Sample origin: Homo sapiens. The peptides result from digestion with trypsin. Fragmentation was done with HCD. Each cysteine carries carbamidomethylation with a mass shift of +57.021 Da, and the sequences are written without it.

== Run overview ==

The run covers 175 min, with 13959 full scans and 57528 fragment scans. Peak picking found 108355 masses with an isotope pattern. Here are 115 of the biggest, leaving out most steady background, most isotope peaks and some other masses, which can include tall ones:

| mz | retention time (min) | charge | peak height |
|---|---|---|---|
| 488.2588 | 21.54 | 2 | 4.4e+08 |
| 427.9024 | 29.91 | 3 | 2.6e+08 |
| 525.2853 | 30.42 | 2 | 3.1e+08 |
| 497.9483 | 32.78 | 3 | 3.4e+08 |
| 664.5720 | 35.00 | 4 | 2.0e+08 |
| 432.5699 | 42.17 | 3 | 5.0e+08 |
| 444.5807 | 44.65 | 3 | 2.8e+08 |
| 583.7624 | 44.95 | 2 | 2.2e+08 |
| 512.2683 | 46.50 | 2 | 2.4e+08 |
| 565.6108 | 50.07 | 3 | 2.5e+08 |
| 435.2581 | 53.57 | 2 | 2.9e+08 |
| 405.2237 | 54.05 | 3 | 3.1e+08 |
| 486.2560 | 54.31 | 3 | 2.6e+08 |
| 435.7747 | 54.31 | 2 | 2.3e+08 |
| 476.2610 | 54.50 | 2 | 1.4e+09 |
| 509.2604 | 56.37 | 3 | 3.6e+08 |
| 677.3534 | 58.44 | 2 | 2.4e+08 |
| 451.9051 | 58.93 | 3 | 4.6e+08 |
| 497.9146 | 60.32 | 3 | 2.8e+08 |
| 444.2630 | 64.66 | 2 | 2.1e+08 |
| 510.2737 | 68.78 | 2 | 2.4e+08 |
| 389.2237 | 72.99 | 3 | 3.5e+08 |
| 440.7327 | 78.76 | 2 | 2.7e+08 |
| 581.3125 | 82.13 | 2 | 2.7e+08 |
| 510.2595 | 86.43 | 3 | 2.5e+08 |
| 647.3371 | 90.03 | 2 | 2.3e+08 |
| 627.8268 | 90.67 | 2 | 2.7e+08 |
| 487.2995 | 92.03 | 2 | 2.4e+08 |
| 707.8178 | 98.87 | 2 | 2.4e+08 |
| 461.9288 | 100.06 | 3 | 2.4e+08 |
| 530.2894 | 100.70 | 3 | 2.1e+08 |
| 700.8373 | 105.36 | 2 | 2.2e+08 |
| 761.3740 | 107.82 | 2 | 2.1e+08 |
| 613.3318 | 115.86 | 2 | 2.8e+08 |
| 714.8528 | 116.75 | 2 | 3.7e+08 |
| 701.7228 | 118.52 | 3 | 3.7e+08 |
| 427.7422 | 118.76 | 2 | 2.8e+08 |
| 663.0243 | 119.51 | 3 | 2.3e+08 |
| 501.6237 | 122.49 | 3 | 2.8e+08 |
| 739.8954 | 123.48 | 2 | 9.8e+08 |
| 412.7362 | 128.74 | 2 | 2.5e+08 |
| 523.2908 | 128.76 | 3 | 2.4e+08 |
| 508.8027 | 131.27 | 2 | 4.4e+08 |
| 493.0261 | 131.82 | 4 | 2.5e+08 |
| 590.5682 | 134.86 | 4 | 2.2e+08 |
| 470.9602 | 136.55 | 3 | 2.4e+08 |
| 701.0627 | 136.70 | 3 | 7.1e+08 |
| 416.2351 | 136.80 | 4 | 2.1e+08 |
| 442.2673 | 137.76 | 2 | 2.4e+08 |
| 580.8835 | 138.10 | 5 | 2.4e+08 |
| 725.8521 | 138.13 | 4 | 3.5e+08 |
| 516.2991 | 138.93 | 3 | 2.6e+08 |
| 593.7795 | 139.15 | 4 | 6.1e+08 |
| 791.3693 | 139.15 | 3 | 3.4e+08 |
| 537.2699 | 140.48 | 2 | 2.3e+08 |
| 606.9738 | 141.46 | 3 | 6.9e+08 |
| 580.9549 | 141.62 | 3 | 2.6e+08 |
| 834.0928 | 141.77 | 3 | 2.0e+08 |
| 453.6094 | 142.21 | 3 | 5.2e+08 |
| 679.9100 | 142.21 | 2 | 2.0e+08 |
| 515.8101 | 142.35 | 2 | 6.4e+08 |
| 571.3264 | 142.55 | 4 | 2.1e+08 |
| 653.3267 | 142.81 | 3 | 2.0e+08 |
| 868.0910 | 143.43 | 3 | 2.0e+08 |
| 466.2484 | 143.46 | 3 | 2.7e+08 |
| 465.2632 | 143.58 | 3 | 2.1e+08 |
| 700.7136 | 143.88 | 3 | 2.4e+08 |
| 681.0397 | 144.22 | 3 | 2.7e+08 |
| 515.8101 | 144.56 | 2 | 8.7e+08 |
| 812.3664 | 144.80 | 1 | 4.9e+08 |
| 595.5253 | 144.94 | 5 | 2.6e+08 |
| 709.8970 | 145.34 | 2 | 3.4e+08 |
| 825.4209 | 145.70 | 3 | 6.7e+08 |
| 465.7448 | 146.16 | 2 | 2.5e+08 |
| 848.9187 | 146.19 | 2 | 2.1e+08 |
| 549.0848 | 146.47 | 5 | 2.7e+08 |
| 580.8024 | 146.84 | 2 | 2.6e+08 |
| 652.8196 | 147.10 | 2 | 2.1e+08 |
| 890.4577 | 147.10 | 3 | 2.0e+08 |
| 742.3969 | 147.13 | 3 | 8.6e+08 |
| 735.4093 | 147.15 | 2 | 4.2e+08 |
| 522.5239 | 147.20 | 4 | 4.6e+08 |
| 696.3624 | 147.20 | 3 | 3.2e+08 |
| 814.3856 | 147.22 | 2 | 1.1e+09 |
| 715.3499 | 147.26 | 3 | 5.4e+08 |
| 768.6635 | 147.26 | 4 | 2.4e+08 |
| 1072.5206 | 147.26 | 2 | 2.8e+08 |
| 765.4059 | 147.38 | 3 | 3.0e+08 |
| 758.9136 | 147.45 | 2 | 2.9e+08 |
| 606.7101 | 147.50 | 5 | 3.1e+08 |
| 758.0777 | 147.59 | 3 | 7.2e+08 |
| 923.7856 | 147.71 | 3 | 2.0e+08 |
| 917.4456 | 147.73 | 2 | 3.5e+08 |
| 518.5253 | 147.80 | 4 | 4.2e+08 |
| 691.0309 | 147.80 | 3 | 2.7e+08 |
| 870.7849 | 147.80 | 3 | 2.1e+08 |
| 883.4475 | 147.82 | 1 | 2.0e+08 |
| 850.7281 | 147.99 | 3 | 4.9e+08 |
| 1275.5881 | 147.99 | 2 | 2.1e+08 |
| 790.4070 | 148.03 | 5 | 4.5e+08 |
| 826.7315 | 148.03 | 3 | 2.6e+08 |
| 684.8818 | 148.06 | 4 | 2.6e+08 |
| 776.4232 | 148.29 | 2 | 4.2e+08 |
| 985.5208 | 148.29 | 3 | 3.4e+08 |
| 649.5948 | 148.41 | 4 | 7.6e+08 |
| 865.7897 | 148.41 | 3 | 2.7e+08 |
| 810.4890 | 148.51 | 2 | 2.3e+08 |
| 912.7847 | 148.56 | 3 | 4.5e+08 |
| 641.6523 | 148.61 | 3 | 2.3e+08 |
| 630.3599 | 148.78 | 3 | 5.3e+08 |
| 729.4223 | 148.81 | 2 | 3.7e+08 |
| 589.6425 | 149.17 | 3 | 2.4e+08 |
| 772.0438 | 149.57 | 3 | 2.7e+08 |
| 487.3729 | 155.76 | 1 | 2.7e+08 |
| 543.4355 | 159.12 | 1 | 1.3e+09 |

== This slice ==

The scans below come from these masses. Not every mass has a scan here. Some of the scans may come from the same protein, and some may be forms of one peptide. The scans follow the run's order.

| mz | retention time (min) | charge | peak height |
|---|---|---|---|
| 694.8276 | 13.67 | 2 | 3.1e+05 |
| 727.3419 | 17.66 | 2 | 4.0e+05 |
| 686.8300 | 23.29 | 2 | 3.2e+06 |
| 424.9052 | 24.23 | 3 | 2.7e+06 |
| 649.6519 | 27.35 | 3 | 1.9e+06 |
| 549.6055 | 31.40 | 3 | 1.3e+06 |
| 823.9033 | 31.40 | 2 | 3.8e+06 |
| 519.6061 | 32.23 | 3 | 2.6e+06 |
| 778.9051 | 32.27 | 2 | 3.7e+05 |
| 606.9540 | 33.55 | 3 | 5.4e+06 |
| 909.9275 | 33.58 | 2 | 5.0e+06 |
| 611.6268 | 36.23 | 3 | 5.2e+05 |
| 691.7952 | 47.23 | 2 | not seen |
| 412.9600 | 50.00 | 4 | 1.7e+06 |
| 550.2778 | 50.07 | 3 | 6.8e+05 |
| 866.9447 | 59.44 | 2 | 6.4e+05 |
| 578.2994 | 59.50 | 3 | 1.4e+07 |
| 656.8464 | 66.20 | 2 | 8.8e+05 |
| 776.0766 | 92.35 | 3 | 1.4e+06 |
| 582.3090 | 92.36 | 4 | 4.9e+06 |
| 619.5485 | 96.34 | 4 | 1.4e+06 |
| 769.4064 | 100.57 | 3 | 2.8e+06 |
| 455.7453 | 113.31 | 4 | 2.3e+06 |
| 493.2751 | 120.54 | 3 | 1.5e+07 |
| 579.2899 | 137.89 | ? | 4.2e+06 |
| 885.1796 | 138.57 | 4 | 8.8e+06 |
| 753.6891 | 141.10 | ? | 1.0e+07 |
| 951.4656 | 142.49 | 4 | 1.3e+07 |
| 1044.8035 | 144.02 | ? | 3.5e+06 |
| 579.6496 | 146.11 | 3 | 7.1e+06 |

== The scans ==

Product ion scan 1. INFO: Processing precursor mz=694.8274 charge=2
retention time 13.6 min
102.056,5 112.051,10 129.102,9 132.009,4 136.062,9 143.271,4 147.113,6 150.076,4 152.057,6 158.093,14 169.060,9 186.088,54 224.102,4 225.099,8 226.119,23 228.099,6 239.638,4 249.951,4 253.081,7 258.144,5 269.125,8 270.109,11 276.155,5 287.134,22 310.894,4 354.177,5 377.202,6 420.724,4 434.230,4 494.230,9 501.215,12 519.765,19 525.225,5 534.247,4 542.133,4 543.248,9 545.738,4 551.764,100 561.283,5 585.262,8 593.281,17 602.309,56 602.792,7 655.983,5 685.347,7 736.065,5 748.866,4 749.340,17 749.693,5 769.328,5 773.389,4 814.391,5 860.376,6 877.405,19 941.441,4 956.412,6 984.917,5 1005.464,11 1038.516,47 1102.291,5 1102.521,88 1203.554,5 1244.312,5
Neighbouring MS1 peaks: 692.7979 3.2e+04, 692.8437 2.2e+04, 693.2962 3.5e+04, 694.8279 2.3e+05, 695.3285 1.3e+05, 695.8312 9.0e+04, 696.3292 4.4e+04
Best match: NATPQQM[Oxidation]PQTEK
How sure: 99%
Other contenders: none in contention
From: Presequence protease, mitochondrial (PITRM1, Q5JRX3)
Interpreted peaks: 147.113 y1+, 276.155 y2+, 377.202 y3+, 602.309 y5+, 749.340 y6+, 877.405 y7+, 1005.464 y8+, 1102.521 y9+, 551.764 y9++, 1203.554 y10+, 186.088 b2+, 287.134 b3+, 129.102 y1-H2O+, 258.144 y2-H2O+, 685.347 y6-CH4SO+, 860.376 y7-NH3+, 1038.516 y9-CH4SO+, 519.765 y9-CH4SO++, 543.248 y9-NH3++, 593.281 y10-H2O++, 169.060 b2-NH3+, 269.125 b3-H2O+, 270.109 b3-NH3+, 494.230 b5-H2O+, 769.328 b7-H2O+, 158.093 a2+, 226.119 internal PQ, 354.177 internal PQQ, 501.215 internal PQQM[Oxidation], 102.056 immonium E

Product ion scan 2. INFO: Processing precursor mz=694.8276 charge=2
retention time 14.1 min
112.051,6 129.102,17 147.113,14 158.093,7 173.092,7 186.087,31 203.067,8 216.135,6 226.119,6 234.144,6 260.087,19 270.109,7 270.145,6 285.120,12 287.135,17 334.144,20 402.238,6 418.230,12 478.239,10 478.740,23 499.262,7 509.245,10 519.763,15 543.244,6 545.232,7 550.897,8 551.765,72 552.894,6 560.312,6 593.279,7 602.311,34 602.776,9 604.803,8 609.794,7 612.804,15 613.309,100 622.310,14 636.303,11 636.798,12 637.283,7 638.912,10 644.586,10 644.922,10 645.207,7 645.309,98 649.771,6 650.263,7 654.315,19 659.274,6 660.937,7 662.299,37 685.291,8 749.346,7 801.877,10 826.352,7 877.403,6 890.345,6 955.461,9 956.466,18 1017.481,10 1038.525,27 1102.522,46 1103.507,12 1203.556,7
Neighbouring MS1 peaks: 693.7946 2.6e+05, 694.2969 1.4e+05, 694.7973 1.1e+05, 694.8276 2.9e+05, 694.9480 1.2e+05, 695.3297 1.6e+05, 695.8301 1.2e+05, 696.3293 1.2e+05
Same precursor as scan 1. Recurring here: that scan's b3+, y1+, y5+, y6+, y7+, y9+, y9++ and y10+.
Best match: NATPQQM[Oxidation]PQTEK
How sure: 99%
Other contenders: none in contention
From: Presequence protease, mitochondrial (PITRM1, Q5JRX3)
Interpreted peaks: 147.113 y1+, 602.311 y5+, 749.346 y6+, 877.403 y7+, 1102.522 y9+, 551.765 y9++, 1203.556 y10+, 186.087 b2+, 287.135 b3+, 129.102 y1-H2O+, 1038.525 y9-CH4SO+, 519.763 y9-CH4SO++, 543.244 y9-NH3++, 593.279 y10-H2O++, 270.109 b3-NH3+, 158.093 a2+, 270.145 internal ATP

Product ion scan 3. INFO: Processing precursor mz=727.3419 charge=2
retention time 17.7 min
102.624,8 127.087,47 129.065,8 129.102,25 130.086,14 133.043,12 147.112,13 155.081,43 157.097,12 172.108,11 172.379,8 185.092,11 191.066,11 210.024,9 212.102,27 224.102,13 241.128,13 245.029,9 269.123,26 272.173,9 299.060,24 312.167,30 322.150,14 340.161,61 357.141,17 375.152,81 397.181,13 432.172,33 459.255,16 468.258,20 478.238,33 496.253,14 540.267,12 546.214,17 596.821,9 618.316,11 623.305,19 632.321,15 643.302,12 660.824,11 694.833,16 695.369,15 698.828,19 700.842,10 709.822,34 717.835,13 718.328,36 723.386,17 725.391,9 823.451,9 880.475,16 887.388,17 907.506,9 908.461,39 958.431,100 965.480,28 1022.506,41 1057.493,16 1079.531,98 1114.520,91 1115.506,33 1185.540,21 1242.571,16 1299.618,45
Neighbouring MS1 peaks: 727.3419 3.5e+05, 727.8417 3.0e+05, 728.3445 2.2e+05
Best match: GPGGAGVARGGAGGGPSGD
How sure: 99%
Other contenders: none in contention
From: Neurogranin (NRGN, Q92686)
Interpreted peaks: 191.066 y2+, 375.152 y4+, 432.172 y5+, 546.214 y7+, 887.388 y11+, 958.431 y12+, 1057.493 y13+, 1114.520 y14+, 1185.540 y15+, 1242.571 y16+, 1299.618 y17+, 698.828 y18++, 155.081 b2+, 212.102 b3+, 269.123 b4+, 340.161 b5+, 397.181 b6+, 496.253 b7+, 723.386 b9+, 908.461 b12+, 965.480 b13+, 1022.506 b14+, 1079.531 b15+, 540.267 b15++, 632.321 b17++, 660.824 b18++, 357.141 y4-H2O+, 322.150 b5-H2O+, 478.238 b7-H2O+, 623.305 b17-H2O++, 127.087 a2+, 241.128 a4+, 312.167 a5+, 468.258 a7+, 880.475 a12+, 718.328 precursor-H2O++, 129.065 internal GA, 129.102 internal GV-CO, 157.097 internal GV, 185.092 internal PS

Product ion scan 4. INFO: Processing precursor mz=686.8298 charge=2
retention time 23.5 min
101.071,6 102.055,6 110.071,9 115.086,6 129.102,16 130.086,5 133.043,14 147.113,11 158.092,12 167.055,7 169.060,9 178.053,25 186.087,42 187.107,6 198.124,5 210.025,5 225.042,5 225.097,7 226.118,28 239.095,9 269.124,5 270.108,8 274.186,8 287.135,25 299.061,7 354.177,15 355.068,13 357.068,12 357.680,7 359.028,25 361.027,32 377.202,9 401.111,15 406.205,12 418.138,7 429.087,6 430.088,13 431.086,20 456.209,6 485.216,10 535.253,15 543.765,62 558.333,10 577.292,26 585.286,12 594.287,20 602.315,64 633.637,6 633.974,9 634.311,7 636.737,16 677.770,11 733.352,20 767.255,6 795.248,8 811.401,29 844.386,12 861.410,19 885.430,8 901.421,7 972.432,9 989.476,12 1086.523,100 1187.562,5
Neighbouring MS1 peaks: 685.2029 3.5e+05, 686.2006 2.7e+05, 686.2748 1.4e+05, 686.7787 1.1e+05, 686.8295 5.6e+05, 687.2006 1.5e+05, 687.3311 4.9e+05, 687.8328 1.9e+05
Compared with scan 1, the neutral mass is about 16.00 Da lighter. Shared peaks include that scan's b2+, b3+, y1+, y3+ and y5+. Shifted by that mass, divided by the ion's charge: scan 1's y6+ to 733.352, y7+ to 861.410, y8+ to 989.476, y9+ to 1086.523, y9++ to 543.765.
Best match: NATPQQMPQTEK
How sure: 99%
Other contenders: none in contention
From: Presequence protease, mitochondrial (PITRM1, Q5JRX3)
Interpreted peaks: 147.113 y1+, 377.202 y3+, 602.315 y5+, 733.352 y6+, 861.410 y7+, 989.476 y8+, 1086.523 y9+, 543.765 y9++, 1187.562 y10+, 594.287 y10++, 186.087 b2+, 287.135 b3+, 129.102 y1-H2O+, 130.086 y1-NH3+, 585.286 y5-NH3+, 844.386 y7-NH3+, 535.253 y9-NH3++, 169.060 b2-NH3+, 269.124 b3-H2O+, 270.108 b3-NH3+, 158.092 a2+, 198.124 internal PQ-CO, 226.118 internal PQ, 354.177 internal PQQ, 456.209 internal PQTE, 485.216 internal PQQM, 101.071 immonium Q, 102.055 immonium E

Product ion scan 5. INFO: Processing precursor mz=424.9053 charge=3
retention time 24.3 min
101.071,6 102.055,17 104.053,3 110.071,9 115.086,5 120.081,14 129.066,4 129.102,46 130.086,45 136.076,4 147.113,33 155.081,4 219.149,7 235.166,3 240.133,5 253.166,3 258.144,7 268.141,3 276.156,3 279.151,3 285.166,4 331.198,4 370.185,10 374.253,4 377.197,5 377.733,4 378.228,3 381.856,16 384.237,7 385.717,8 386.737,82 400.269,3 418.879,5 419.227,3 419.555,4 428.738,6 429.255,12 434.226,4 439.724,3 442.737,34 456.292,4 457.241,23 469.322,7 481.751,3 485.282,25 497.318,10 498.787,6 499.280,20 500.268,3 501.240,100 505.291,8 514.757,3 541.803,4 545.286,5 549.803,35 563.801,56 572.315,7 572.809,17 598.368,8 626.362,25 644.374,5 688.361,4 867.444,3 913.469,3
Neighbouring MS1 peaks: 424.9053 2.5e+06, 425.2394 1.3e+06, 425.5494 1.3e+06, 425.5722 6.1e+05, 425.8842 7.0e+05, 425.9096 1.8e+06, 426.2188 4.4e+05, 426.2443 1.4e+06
Best match: GARTDLRNIEK
How sure: 99%
Other contenders: none in contention
From: Osteoclast-stimulating factor 1 (OSTF1, Q92882)
Interpreted peaks: 147.113 y1+, 276.156 y2+, 386.737 y6++, 129.066 b2+, 285.166 b3+, 501.240 b5+, 385.717 b7++, 442.737 b8++, 499.280 b9++, 563.801 b10++, 129.102 y1-H2O+, 130.086 y1-NH3+, 258.144 y2-H2O+, 377.733 y6-H2O++, 378.228 y6-NH3++, 268.141 b3-NH3+, 867.444 b8-NH3+, 434.226 b8-NH3++, 101.071 a2+, 419.227 precursor-NH3+++, 384.237 internal LRN, 497.318 internal LRNI, 102.055 immonium E

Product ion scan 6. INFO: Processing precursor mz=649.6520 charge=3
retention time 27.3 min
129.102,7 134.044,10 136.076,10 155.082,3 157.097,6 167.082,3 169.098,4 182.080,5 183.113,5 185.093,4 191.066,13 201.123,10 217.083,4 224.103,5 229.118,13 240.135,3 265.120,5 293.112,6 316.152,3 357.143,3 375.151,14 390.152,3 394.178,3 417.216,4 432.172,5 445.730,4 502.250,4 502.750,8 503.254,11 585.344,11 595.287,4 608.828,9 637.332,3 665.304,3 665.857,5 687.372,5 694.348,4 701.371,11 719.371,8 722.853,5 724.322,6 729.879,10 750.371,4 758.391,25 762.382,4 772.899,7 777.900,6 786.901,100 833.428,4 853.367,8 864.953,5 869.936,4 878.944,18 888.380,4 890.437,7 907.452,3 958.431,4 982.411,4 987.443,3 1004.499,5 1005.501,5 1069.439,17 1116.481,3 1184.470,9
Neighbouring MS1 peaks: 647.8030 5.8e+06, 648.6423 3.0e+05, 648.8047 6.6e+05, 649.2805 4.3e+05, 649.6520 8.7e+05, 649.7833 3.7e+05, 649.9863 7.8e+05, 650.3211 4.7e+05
Compared with scan 3, the neutral mass is about 493.26 Da heavier. Recurring here: that scan's y2+, y4+, y5+ and y12+. Shifted by that mass, divided by the ion's charge: scan 3's b4+ to 762.382 (b10+ here), b5+ to 833.428 (b11+ here), b6+ to 890.437 (b12+ here), b15++ to 786.901 (b21++ here), b17++ to 878.944 (b23++ here).
Best match: KGPGPGGPGGAGVARGGAGGGPSGD
How sure: 99%
Other contenders: none in contention
From: Neurogranin (NRGN, Q92686)
Interpreted peaks: 134.044 y1+, 191.066 y2+, 375.151 y4+, 432.172 y5+, 958.431 y12+, 762.382 b10+, 833.428 b11+, 417.216 b11++, 890.437 b12+, 445.730 b12++, 608.828 b15++, 665.857 b17++, 701.371 b18++, 729.879 b19++, 758.391 b20++, 786.901 b21++, 878.944 b23++, 907.452 b24++, 357.143 y4-H2O+, 169.098 b2-NH3+, 777.900 b21-H2O++, 869.936 b23-H2O++, 129.102 internal GV-CO, 155.082 internal GP, 157.097 internal GV, 167.082 internal PS-H2O, 185.093 internal PS

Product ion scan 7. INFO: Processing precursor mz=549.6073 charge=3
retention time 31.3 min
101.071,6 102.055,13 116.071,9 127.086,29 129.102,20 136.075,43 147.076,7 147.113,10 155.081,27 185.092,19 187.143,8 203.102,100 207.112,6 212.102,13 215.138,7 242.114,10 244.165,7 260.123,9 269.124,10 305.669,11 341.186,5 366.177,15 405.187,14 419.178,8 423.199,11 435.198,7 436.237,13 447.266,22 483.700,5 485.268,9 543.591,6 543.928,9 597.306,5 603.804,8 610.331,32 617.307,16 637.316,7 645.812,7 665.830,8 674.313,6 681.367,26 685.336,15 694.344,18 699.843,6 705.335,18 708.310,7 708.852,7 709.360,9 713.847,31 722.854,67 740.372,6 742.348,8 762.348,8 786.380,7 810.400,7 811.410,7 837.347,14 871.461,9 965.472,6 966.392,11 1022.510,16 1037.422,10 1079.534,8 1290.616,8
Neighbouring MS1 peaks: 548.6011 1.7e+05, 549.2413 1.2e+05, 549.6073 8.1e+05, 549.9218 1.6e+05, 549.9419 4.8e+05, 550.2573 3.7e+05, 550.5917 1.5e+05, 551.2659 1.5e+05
Best match: GPGPGGPGGAGVARGGAGGGPS
How sure: 90%
Other contenders: none in contention
From: Neurogranin (NRGN, Q92686)
Interpreted peaks: 203.102 y2+, 260.123 y3+, 786.380 y10+, 155.081 b2+, 212.102 b3+, 366.177 b5+, 423.199 b6+, 705.335 b10+, 762.348 b11+, 637.316 b17++, 665.830 b18++, 694.344 b19++, 722.854 b20++, 185.092 y2-H2O+, 242.114 y3-H2O+, 603.804 y16-H2O++, 405.187 b6-H2O+, 685.336 b19-H2O++, 713.847 b20-H2O++, 127.086 a2+, 543.928 precursor-NH3+++, 269.124 internal GPGG

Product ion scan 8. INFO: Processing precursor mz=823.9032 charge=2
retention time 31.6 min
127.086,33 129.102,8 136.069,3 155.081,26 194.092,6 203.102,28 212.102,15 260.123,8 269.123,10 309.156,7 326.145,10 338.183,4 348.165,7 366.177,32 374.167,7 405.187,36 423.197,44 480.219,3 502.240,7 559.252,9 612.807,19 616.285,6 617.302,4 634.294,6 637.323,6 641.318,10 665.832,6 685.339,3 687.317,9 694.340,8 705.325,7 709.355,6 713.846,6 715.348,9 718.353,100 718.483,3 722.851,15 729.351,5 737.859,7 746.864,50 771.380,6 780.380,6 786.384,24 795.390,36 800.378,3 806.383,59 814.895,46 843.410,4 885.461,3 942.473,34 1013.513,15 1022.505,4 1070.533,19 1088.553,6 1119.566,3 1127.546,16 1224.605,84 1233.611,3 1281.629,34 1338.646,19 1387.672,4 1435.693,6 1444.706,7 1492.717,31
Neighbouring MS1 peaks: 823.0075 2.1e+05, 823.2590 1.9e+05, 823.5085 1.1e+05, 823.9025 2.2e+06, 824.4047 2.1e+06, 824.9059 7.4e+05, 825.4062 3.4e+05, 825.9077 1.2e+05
Same neutral mass as scan 7, in a different charge state and at about the same time. Shared peaks include that scan's b10+, b17++, b18++, b19++, b20++, y2+, y3+ and y10+.
Best match: GPGPGGPGGAGVARGGAGGGPS
How sure: 99%
Other contenders: none in contention
From: Neurogranin (NRGN, Q92686)
Interpreted peaks: 203.102 y2+, 260.123 y3+, 374.167 y5+, 559.252 y8+, 715.348 y9+, 786.384 y10+, 885.461 y11+, 942.473 y12+, 1013.513 y13+, 1070.533 y14+, 1127.546 y15+, 1224.605 y16+, 612.807 y16++, 1281.629 y17+, 641.318 y17++, 1338.646 y18+, 1435.693 y19+, 718.353 y19++, 1492.717 y20+, 746.864 y20++, 795.390 y21++, 155.081 b2+, 212.102 b3+, 309.156 b4+, 366.177 b5+, 423.197 b6+, 634.294 b9+, 705.325 b10+, 1088.553 b14+, 637.323 b17++, 665.832 b18++, 1387.672 b19+, 694.340 b19++, 1444.706 b20+, 722.851 b20++, 771.380 b21++, 709.355 y19-H2O++, 737.859 y20-H2O++, 194.092 b3-H2O+, 348.165 b5-H2O+, 405.187 b6-H2O+, 502.240 b7-H2O+, 616.285 b9-H2O+, 687.317 b10-H2O+, 843.410 b12-H2O+, 685.339 b19-H2O++, 713.846 b20-H2O++, 127.086 a2+, 338.183 a5+, 814.895 precursor-H2O++, 269.123 internal GPGG

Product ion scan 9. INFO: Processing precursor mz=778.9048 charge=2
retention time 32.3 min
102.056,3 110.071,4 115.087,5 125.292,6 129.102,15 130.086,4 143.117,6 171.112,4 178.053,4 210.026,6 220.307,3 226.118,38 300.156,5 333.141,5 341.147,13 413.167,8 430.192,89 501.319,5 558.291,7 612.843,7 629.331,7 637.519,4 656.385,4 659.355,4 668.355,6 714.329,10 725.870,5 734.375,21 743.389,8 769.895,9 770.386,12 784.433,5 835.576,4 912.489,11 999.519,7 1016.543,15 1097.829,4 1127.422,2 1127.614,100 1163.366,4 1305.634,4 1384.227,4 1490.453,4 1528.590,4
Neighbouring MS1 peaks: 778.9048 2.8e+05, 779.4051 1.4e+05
Best match: GLELRSQQSKPQDA
How sure: 99%
Other contenders: none in contention
From: Presequence protease, mitochondrial (PITRM1, Q5JRX3)
Interpreted peaks: 333.141 y3+, 430.192 y4+, 558.291 y5+, 629.331 y11++, 171.112 b2+, 300.156 b3+, 656.385 b6+, 784.433 b7+, 912.489 b8+, 999.519 b9+, 1127.614 b10+, 612.843 b11++, 734.375 b13++, 413.167 y4-NH3+, 668.355 b12-NH3++, 725.870 b13-NH3++, 143.117 a2+, 769.895 precursor-H2O++, 770.386 precursor-NH3++, 226.118 internal PQ, 341.147 internal PQD, 102.056 immonium E

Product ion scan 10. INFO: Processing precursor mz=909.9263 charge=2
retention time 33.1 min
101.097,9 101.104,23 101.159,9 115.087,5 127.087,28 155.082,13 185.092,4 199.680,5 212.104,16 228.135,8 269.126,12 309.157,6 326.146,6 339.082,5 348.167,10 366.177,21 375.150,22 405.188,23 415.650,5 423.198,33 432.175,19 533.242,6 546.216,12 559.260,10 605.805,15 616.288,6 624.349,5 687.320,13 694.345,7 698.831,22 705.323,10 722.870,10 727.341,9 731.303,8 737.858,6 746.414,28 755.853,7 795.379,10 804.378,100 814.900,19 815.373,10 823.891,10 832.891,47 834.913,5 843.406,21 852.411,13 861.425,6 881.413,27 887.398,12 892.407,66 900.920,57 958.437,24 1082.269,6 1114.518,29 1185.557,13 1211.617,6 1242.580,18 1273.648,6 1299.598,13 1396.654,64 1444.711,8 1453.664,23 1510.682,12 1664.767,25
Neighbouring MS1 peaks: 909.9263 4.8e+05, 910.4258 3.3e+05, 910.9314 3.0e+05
Relative to scan 6, the neutral mass is about 128.10 Da lighter. Recurring here: that scan's y4+, y5+ and y12+. Moved by the same mass, divided by the ion's charge: scan 6's b11+ to 705.323 (b10+ here), b20++ to 694.345 (b19++ here), b23++ to 814.900 (b22++ here), b24++ to 843.406 (b23++ here).
Best match: GPGPGGPGGAGVARGGAGGGPSGD
How sure: 99%
Other contenders: none in contention
From: Neurogranin (NRGN, Q92686)
Interpreted peaks: 375.150 y4+, 432.175 y5+, 546.216 y7+, 731.303 y10+, 887.398 y11+, 958.437 y12+, 1114.518 y14+, 1185.557 y15+, 1242.580 y16+, 1299.598 y17+, 1396.654 y18+, 698.831 y18++, 1453.664 y19+, 727.341 y19++, 1510.682 y20+, 755.853 y20++, 804.378 y21++, 1664.767 y22+, 832.891 y22++, 881.413 y23++, 155.082 b2+, 212.104 b3+, 309.157 b4+, 366.177 b5+, 423.198 b6+, 705.323 b10+, 861.425 b12+, 1273.648 b17+, 694.345 b19++, 1444.711 b20+, 814.900 b22++, 843.406 b23++, 795.379 y21-H2O++, 823.891 y22-H2O++, 348.167 b5-H2O+, 405.188 b6-H2O+, 559.260 b8-H2O+, 616.288 b9-H2O+, 687.320 b10-H2O+, 127.087 a2+, 900.920 precursor-H2O++, 185.092 internal PS, 228.135 internal AGV, 269.126 internal GPGG

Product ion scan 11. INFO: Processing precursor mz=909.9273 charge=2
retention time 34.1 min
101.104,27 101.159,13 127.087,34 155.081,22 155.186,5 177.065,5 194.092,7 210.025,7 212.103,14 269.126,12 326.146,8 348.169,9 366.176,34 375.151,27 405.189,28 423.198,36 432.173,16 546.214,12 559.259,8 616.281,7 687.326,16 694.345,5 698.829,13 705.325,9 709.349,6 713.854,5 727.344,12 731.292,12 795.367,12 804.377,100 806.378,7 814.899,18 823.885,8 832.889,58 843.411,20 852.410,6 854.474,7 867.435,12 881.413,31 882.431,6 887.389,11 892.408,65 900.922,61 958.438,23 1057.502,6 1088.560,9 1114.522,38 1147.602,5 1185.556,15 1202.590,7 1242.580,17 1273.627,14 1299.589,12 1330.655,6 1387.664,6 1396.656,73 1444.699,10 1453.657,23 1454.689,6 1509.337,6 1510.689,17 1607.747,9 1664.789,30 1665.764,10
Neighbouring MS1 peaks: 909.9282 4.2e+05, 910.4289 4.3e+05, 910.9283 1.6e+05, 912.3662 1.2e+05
Same precursor as scan 10. Recurring here: scan 10's y18++, y19+, y19++, y20+, y21++, y22+, y22++ and y23++.
Best match: GPGPGGPGGAGVARGGAGGGPSGD
How sure: 99%
Other contenders: none in contention
From: Neurogranin (NRGN, Q92686)
Interpreted peaks: 375.151 y4+, 432.173 y5+, 546.214 y7+, 731.292 y10+, 887.389 y11+, 958.438 y12+, 1057.502 y13+, 1114.522 y14+, 1185.556 y15+, 1242.580 y16+, 1299.589 y17+, 1396.656 y18+, 698.829 y18++, 1453.657 y19+, 727.344 y19++, 1510.689 y20+, 1607.747 y21+, 804.377 y21++, 1664.789 y22+, 832.889 y22++, 881.413 y23++, 155.081 b2+, 212.103 b3+, 366.176 b5+, 423.198 b6+, 705.325 b10+, 1088.560 b14+, 1202.590 b16+, 1273.627 b17+, 1330.655 b18+, 1387.664 b19+, 694.345 b19++, 1444.699 b20+, 814.899 b22++, 843.411 b23++, 795.367 y21-H2O++, 823.885 y22-H2O++, 194.092 b3-H2O+, 348.169 b5-H2O+, 405.189 b6-H2O+, 559.259 b8-H2O+, 616.281 b9-H2O+, 687.326 b10-H2O+, 713.854 b20-H2O++, 806.378 b22-NH3++, 127.087 a2+, 900.922 precursor-H2O++, 269.126 internal GPGG

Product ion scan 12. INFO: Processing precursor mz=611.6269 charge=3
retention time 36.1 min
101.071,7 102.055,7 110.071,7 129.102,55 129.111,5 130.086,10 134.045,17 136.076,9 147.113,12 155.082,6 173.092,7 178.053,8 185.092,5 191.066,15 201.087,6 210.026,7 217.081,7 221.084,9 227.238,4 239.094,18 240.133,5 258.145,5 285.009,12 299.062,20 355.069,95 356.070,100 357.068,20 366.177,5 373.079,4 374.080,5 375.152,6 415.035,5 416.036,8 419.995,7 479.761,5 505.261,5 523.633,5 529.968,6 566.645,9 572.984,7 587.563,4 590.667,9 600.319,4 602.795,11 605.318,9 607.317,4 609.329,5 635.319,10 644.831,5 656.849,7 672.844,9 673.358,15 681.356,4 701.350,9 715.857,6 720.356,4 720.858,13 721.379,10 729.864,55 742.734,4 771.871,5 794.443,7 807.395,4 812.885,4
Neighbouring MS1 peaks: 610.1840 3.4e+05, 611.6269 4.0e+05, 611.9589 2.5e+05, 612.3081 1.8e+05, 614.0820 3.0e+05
Best match: GPGPGGPGGAGVAR[Methyl]GGAGGGPSGD
How sure: 30%
Other contenders: none in contention
From: Neurogranin (NRGN, Q92686), if the peptide is right
Interpreted peaks: 134.045 y1+, 191.066 y2+, 375.152 y4+, 155.082 b2+, 366.177 b5+, 672.844 b18++, 701.350 b19++, 729.864 b20++, 635.319 b17-H2O++, 720.858 b20-H2O++

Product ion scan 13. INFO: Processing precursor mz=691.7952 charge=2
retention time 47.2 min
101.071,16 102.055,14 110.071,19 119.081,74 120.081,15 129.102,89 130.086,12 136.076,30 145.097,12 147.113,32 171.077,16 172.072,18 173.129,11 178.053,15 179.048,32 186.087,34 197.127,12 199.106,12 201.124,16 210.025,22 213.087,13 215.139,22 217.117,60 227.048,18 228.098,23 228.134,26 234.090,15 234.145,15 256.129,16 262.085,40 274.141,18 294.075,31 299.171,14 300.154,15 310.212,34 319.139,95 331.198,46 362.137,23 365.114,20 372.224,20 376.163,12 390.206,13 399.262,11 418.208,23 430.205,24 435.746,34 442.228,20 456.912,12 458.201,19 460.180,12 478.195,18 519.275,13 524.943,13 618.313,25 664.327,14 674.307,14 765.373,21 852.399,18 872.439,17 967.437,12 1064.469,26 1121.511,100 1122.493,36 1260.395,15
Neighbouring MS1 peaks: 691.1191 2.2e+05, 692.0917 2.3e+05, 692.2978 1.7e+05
Best match: TCGPDSFATDPSK
How sure: 99%
Other contenders: none in contention
From: Presequence protease, mitochondrial (PITRM1, Q5JRX3)
Interpreted peaks: 147.113 y1+, 234.145 y2+, 331.198 y3+, 618.313 y6+, 765.373 y7+, 967.437 y9+, 1121.511 y11+, 262.085 b2+, 129.102 y1-H2O+, 130.086 y1-NH3+, 217.117 y2-NH3+, 234.090 a2+, 120.081 immonium F

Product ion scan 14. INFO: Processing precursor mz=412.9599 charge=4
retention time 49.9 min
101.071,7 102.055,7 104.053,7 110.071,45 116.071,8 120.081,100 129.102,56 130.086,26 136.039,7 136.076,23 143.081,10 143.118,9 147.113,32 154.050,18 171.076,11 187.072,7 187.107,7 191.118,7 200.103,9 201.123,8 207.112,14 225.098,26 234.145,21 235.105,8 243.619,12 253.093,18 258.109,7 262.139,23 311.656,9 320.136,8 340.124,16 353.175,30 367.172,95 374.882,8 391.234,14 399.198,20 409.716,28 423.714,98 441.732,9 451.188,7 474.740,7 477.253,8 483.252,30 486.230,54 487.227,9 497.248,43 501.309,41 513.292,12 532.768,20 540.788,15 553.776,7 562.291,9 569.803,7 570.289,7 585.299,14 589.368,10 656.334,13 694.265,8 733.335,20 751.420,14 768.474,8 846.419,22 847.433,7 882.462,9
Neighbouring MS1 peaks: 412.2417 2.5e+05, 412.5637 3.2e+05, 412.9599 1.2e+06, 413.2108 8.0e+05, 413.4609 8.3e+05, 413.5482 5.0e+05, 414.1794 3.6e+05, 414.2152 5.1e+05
Best match: [Gln->pyro-Glu]-QAHREQLFAVSHDK
How sure: 99%
Other contenders: none in contention
From: Presequence protease, mitochondrial (PITRM1, Q5JRX3)
Interpreted peaks: 147.113 y1+, 262.139 y2+, 399.198 y3+, 200.103 y3++, 486.230 y4+, 243.619 y4++, 585.299 y5+, 656.334 y6+, 320.136 b3+, 733.335 b6+, 367.172 b6++, 846.419 b7+, 423.714 b7++, 497.248 b8++, 532.768 b9++, 129.102 y1-H2O+, 130.086 y1-NH3+, 235.105 y4-NH3++, 187.107 internal VS, 225.098 internal SH, 253.093 internal HD, 258.109 internal EQ, 340.124 internal SHD, 101.071 immonium Q, 102.055 immonium E, 110.071 immonium H, 120.081 immonium F

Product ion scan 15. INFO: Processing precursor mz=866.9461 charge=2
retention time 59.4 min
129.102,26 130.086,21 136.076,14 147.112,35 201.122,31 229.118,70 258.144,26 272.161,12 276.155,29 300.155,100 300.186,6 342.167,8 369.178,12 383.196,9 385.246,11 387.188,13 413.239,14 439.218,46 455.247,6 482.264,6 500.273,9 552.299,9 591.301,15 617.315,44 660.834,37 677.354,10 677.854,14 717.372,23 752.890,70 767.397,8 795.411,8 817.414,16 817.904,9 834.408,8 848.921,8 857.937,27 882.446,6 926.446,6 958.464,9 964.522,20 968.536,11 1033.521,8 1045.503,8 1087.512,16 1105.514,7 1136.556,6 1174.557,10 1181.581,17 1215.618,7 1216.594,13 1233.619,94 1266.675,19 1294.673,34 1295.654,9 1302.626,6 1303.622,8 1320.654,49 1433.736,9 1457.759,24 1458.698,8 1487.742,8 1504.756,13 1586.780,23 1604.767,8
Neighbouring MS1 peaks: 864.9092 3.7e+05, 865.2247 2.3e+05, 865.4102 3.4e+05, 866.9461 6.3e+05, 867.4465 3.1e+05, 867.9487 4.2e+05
Best match: VEALSPGDRQQIYEK
How sure: 99%
Other contenders: none in contention
From: Presequence protease, mitochondrial (PITRM1, Q5JRX3)
Interpreted peaks: 147.112 y1+, 276.155 y2+, 439.218 y3+, 552.299 y4+, 964.522 y7+, 1136.556 y9+, 1233.619 y10+, 617.315 y10++, 1320.654 y11+, 660.834 y11++, 1433.736 y12+, 717.372 y12++, 752.890 y13++, 817.414 y14++, 229.118 b2+, 300.155 b3+, 413.239 b4+, 500.273 b5+, 1181.581 b11+, 591.301 b11++, 1294.673 b12+, 1586.780 b14+, 129.102 y1-H2O+, 130.086 y1-NH3+, 258.144 y2-H2O+, 1215.618 y10-H2O+, 1216.594 y10-NH3+, 1303.622 y11-NH3+, 1487.742 y13-NH3+, 482.264 b5-H2O+, 201.122 a2+, 272.161 a3+, 385.246 a4+, 1266.675 a12+, 857.937 precursor-H2O++, 136.076 immonium Y

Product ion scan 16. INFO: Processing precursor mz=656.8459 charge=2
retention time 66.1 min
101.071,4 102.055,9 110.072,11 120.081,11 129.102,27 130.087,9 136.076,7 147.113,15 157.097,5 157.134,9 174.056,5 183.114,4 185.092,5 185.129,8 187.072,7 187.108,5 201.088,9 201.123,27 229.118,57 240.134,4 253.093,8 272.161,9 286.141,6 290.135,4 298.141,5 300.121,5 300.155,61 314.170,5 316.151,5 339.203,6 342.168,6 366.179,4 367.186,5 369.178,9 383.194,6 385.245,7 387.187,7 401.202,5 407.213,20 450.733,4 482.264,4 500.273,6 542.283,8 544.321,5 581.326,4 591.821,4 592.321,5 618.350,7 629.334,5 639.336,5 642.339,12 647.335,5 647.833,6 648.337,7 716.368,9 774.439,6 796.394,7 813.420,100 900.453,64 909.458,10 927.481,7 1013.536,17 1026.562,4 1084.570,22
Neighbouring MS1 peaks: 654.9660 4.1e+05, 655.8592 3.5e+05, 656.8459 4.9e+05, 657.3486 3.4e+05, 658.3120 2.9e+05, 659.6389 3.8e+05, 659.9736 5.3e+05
Compared with scan 15, the neutral mass is about 420.20 Da lighter. Recurring here: that scan's b2+, b3+ and b5+. Moved by the same mass, divided by the ion's charge: that scan's y7+ to 544.321 (y4+ here), y9+ to 716.368 (y6+ here), y10+ to 813.420 (y7+ here), y10++ to 407.213 (y7++ here), y11+ to 900.453 (y8+ here).
Best match: VEALSPGDRQQI
How sure: 99%
Other contenders: none in contention
From: Presequence protease, mitochondrial (PITRM1, Q5JRX3)
Interpreted peaks: 544.321 y4+, 716.368 y6+, 813.420 y7+, 407.213 y7++, 900.453 y8+, 450.733 y8++, 1013.536 y9+, 1084.570 y10+, 229.118 b2+, 300.155 b3+, 500.273 b5+, 796.394 y7-NH3+, 482.264 b5-H2O+, 201.123 a2+, 272.161 a3+, 648.337 precursor-NH3++, 157.097 internal SP-CO, 157.134 internal AL-CO, 185.092 internal SP, 185.129 internal AL, 201.088 internal EA, 314.170 internal EAL, 401.202 internal EALS, 101.071 immonium Q, 102.055 immonium E

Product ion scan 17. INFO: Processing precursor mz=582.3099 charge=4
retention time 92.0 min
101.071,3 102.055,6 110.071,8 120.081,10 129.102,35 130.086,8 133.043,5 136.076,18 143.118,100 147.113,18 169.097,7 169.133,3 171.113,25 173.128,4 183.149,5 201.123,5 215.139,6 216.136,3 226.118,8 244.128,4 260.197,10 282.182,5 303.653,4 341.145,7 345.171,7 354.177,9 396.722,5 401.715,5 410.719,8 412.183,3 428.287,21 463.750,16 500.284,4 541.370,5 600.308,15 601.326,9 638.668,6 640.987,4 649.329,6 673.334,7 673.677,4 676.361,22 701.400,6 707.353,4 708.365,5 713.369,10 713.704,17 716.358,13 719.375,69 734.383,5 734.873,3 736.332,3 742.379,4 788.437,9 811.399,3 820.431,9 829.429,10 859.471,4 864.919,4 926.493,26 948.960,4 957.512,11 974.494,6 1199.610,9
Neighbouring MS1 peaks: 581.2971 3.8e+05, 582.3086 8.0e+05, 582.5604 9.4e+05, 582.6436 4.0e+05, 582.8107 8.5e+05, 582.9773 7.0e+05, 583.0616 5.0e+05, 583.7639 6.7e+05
Against scan 9, this peptide measures about 769.42 Da heavier. Recurring here: that scan's b2+ and b13++. Moved by the same mass: scan 9's y4+ to 1199.610 (y11+ here).
Best match: GLELRSQQSKPQDASCLPALK
How sure: 99%
Other contenders: none in contention
From: Presequence protease, mitochondrial (PITRM1, Q5JRX3)
Interpreted peaks: 147.113 y1+, 260.197 y2+, 428.287 y4+, 541.370 y5+, 701.400 y6+, 788.437 y7+, 859.471 y8+, 974.494 y9+, 1199.610 y11+, 600.308 y11++, 638.668 y17+++, 676.361 y18+++, 719.375 y19+++, 171.113 b2+, 734.383 b13++, 129.102 y1-H2O+, 130.086 y1-NH3+, 143.118 a2+, 169.097 internal PA, 216.136 internal SK, 226.118 internal PQ, 282.182 internal LPA, 341.145 internal PQD, 412.183 internal PQDA, 101.071 immonium Q, 102.055 immonium E, 133.043 immonium C(cam)

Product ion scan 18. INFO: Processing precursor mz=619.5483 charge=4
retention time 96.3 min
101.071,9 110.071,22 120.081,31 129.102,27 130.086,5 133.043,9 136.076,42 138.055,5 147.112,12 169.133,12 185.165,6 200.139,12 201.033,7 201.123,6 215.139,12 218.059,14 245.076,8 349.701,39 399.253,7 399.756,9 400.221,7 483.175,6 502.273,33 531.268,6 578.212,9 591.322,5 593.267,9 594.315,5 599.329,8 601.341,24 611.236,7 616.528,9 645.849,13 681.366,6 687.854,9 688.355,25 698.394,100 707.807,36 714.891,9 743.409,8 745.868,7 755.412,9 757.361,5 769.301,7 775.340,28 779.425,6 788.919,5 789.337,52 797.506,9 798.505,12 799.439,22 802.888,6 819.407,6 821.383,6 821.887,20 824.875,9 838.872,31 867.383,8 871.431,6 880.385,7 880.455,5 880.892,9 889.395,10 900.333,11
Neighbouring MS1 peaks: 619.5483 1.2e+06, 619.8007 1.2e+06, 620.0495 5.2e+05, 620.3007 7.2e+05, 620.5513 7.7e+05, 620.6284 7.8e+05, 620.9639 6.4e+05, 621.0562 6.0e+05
Best match: GACHGQTGMFPRNYVTPVNRNV
How sure: 99%
Other contenders: none in contention
From: Growth factor receptor-bound protein 2 (GRB2, P62993)
Interpreted peaks: 502.273 y4+, 601.341 y5+, 698.394 y6+, 349.701 y6++, 799.439 y7+, 400.221 y7++, 714.891 y12++, 483.175 b5+, 611.236 b6+, 769.301 b8+, 900.333 b9+, 707.807 b13++, 789.337 b14++, 838.872 b15++, 889.395 b16++, 593.267 b16+++, 681.366 y6-NH3+, 779.425 y13-H2O++, 880.385 b16-H2O++, 880.892 b16-NH3++, 101.071 a2+, 201.123 internal VT, 531.268 internal PRNY, 110.071 immonium H, 120.081 immonium F, 133.043 immonium C(cam), 136.076 immonium Y

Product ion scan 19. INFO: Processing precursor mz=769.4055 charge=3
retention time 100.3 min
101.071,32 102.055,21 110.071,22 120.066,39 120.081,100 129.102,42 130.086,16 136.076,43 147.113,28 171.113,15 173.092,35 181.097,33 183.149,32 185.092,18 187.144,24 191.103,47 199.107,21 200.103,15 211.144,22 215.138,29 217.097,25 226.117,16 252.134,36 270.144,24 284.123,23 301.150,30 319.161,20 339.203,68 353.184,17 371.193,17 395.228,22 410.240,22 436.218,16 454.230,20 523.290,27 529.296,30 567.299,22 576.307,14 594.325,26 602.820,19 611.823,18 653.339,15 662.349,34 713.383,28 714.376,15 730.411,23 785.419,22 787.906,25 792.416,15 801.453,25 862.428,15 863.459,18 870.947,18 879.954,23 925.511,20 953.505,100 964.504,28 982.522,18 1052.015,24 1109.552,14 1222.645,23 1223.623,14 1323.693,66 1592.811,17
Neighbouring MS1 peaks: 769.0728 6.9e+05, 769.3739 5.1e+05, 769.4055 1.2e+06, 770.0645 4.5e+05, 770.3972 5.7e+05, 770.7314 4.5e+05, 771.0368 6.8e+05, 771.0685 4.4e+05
Best match: not identified

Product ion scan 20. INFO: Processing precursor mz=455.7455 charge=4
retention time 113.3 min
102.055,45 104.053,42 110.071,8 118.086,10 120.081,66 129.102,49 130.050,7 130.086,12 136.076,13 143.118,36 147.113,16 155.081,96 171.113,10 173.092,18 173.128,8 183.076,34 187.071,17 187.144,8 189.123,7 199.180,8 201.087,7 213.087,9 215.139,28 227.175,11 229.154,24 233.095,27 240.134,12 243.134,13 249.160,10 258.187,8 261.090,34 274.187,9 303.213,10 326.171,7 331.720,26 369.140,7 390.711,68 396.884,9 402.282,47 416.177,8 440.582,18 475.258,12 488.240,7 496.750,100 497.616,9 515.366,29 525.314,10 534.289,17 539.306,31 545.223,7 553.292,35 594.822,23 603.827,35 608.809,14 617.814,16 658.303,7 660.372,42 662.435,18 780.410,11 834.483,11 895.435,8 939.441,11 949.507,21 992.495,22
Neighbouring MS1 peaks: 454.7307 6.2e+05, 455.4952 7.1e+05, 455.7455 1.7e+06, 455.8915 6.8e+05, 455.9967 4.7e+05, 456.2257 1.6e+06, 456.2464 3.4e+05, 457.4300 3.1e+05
Best match: EAEGLLEKDGDFLVRK via the M+1 peak
How sure: 99%
Other contenders: none in contention
From: SHC-transforming protein 3 (SHC3, Q92529)
Interpreted peaks: 147.113 y1+, 303.213 y2+, 402.282 y3+, 515.366 y4+, 258.187 y4++, 662.435 y5+, 331.720 y5++, 834.483 y7+, 949.507 y8+, 475.258 y8++, 539.306 y9++, 603.827 y10++, 660.372 y11++, 440.582 y11+++, 201.087 b2+, 129.102 y1-H2O+, 130.086 y1-NH3+, 594.822 y10-H2O++, 183.076 b2-H2O+, 369.140 b4-H2O+, 102.055 a1+, 173.092 a2+, 416.177 internal KDGD, 120.081 immonium F

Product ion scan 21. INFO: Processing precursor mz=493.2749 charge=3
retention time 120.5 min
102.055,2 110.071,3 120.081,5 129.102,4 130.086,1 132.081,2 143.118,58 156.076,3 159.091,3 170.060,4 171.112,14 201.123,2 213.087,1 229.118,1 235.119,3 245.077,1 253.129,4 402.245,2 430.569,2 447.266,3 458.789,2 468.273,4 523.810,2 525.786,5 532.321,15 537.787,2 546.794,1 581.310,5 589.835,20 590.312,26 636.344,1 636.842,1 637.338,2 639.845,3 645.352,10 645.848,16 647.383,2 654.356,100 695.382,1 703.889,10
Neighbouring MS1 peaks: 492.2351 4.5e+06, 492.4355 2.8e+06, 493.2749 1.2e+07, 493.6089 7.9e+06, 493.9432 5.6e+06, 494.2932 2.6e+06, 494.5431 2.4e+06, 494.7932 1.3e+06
Best match: AVEDFLRSIGRSK
How sure: 99%
Other contenders: none in contention
From: Presequence protease, mitochondrial (PITRM1, Q5JRX3)
Interpreted peaks: 447.266 y4+, 647.383 y6+, 402.245 y7++, 458.789 y8++, 532.321 y9++, 589.835 y10++, 654.356 y11++, 703.889 y12++, 171.112 b2+, 129.102 y1-H2O+, 130.086 y1-NH3+, 523.810 y9-NH3++, 645.352 y11-H2O++, 645.848 y11-NH3++, 695.382 y12-NH3++, 143.118 a2+, 201.123 internal SI, 229.118 internal VE, 245.077 internal ED, 102.055 immonium E, 120.081 immonium F

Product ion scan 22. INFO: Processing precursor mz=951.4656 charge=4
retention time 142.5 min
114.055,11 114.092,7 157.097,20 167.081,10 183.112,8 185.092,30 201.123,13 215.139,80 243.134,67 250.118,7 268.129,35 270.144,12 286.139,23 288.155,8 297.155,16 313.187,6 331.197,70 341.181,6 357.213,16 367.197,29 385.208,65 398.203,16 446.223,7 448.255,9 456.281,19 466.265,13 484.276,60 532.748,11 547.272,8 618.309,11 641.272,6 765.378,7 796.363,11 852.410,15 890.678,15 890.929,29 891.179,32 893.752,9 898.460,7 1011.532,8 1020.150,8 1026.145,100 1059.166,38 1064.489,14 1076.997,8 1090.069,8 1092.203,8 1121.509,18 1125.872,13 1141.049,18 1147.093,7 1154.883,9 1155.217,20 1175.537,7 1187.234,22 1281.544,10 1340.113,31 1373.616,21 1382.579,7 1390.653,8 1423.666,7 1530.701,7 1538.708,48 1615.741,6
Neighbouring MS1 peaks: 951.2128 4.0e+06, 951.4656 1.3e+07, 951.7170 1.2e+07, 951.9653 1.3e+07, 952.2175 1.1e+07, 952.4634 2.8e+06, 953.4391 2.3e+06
Best match: IEPSTVVPAQTPWDKPREFQITCGPDSFATDPSK via the M+1 peak
How sure: 99%
Other contenders: none in contention
From: Presequence protease, mitochondrial (PITRM1, Q5JRX3)
Interpreted peaks: 331.197 y3+, 446.223 y4+, 547.272 y5+, 618.309 y6+, 765.378 y7+, 852.410 y8+, 1064.489 y10+, 532.748 y10++, 1121.509 y11+, 1281.544 y12+, 641.272 y12++, 1382.579 y13+, 1076.997 y19++, 1141.049 y20++, 1340.113 y23++, 893.752 y23+++, 1390.653 y24++, 1538.708 y27++, 1026.145 y27+++, 1059.166 y28+++, 1092.203 y29+++, 1125.872 y30+++, 1154.883 y31+++, 1187.234 y32+++, 890.678 y32++++, 243.134 b2+, 1090.069 b19++, 313.187 y3-H2O+, 157.097 y3-H2O++, 215.139 a2+, 167.081 internal PS-H2O, 183.112 internal TV-H2O, 185.092 internal PS, 201.123 internal TV, 268.129 internal PST-H2O, 270.144 internal STV-H2O, 286.139 internal PST, 288.155 internal STV, 297.155 internal PAQ, 341.181 internal DKP, 385.208 internal PSTV, 398.203 internal PAQT, 484.276 internal PSTVV, 890.929 y32++++ M+1, 891.179 y32++++ M+2, 1155.217 y31+++ M+1

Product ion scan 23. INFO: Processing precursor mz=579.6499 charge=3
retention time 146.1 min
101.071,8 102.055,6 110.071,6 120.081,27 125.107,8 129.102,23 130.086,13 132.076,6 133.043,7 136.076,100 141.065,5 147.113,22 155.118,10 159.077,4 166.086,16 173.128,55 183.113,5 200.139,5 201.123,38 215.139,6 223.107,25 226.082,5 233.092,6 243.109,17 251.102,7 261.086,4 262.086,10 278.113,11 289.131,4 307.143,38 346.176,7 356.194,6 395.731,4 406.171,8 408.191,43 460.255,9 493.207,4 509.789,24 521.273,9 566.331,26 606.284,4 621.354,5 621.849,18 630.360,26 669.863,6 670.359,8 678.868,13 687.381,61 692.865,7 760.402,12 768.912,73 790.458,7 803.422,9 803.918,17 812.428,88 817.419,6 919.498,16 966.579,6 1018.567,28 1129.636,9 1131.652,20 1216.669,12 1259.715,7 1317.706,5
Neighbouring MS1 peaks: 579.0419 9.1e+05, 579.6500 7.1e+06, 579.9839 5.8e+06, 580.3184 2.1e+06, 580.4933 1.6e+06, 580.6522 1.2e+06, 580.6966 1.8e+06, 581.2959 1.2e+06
Best match: LSYNQLVERIITCK
How sure: 99%
Other contenders: none in contention
From: Ubiquitin carboxyl-terminal hydrolase MINDY-1 (MINDY1, Q8N5J2)
Interpreted peaks: 147.113 y1+, 307.143 y2+, 408.191 y3+, 521.273 y4+, 790.458 y6+, 395.731 y6++, 919.498 y7+, 460.255 y7++, 1018.567 y8+, 509.789 y8++, 1131.652 y9+, 566.331 y9++, 1259.715 y10+, 630.360 y10++, 687.381 y11++, 768.912 y12++, 812.428 y13++, 201.123 b2+, 606.284 b5+, 1216.669 b10+, 129.102 y1-H2O+, 130.086 y1-NH3+, 289.131 y2-H2O+, 621.354 y10-H2O++, 621.849 y10-NH3++, 678.868 y11-NH3++, 760.402 y12-NH3++, 803.422 y13-H2O++, 803.918 y13-NH3++, 183.113 b2-H2O+, 346.176 b3-H2O+, 173.128 a2+, 215.139 internal IT, 223.107 internal SY-CO, 233.092 internal SY-H2O, 243.109 internal NQ, 251.102 internal SY, 262.086 internal TC, 278.113 internal YN, 356.194 internal NQL, 406.171 internal YNQ, 101.071 immonium Q, 102.055 immonium E, 133.043 immonium C(cam), 136.076 immonium Y

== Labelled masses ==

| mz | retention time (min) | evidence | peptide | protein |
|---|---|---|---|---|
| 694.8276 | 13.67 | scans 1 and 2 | NATPQQM[Oxidation]PQTEK | PITRM1 |
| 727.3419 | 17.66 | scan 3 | GPGGAGVARGGAGGGPSGD | NRGN |
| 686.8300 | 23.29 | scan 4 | NATPQQMPQTEK | PITRM1 |
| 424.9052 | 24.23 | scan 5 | GARTDLRNIEK | OSTF1 |
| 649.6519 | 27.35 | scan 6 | KGPGPGGPGGAGVARGGAGGGPSGD | NRGN |
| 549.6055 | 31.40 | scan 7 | GPGPGGPGGAGVARGGAGGGPS | NRGN |
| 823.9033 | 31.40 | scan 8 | GPGPGGPGGAGVARGGAGGGPS | NRGN |
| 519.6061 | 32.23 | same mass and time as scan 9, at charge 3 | GLELRSQQSKPQDA | PITRM1 |
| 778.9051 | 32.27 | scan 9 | GLELRSQQSKPQDA | PITRM1 |
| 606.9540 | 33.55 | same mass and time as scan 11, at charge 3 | GPGPGGPGGAGVARGGAGGGPSGD | NRGN |
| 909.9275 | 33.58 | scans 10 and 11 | GPGPGGPGGAGVARGGAGGGPSGD | NRGN |
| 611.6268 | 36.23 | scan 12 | GPGPGGPGGAGVAR[Methyl]GGAGGGPSGD (only a guess) | NRGN, if the peptide is right |
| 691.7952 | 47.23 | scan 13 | TCGPDSFATDPSK | PITRM1 |
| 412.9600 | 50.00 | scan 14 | [Gln->pyro-Glu]-QAHREQLFAVSHDK | PITRM1 |
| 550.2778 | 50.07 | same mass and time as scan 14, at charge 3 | [Gln->pyro-Glu]-QAHREQLFAVSHDK | PITRM1 |
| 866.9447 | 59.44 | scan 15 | VEALSPGDRQQIYEK | PITRM1 |
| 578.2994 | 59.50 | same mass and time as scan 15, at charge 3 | VEALSPGDRQQIYEK | PITRM1 |
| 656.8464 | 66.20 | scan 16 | VEALSPGDRQQI | PITRM1 |
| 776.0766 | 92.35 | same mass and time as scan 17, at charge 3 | GLELRSQQSKPQDASCLPALK | PITRM1 |
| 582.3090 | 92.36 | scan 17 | GLELRSQQSKPQDASCLPALK | PITRM1 |
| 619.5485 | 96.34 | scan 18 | GACHGQTGMFPRNYVTPVNRNV | GRB2 |
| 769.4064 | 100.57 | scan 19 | unlabelled | - |
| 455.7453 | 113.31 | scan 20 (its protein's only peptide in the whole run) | EAEGLLEKDGDFLVRK via the M+1 peak | SHC3 (rests on one peptide) |
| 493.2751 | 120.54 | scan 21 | AVEDFLRSIGRSK | PITRM1 |
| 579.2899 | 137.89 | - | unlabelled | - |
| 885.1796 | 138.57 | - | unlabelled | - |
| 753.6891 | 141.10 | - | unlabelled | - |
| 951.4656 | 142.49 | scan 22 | IEPSTVVPAQTPWDKPREFQITCGPDSFATDPSK via the M+1 peak | PITRM1 |
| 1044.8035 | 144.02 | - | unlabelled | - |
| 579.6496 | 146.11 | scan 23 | LSYNQLVERIITCK | MINDY1 |

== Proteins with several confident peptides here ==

- Scans 1, 2, 4, 9, 13, 14, 15, 16, 17, 21 and 22: 9 peptides of Presequence protease, mitochondrial (PITRM1, Q5JRX3). These scans cover residues 291-324, 526-561, 783-807 and 987-1000 of its 1037 residues.
- Scans 3, 6, 7, 8, 10 and 11: 4 peptides of Neurogranin (NRGN, Q92686). These scans cover residues 54-78 of its 78 residues. Scan 12 may belong here too.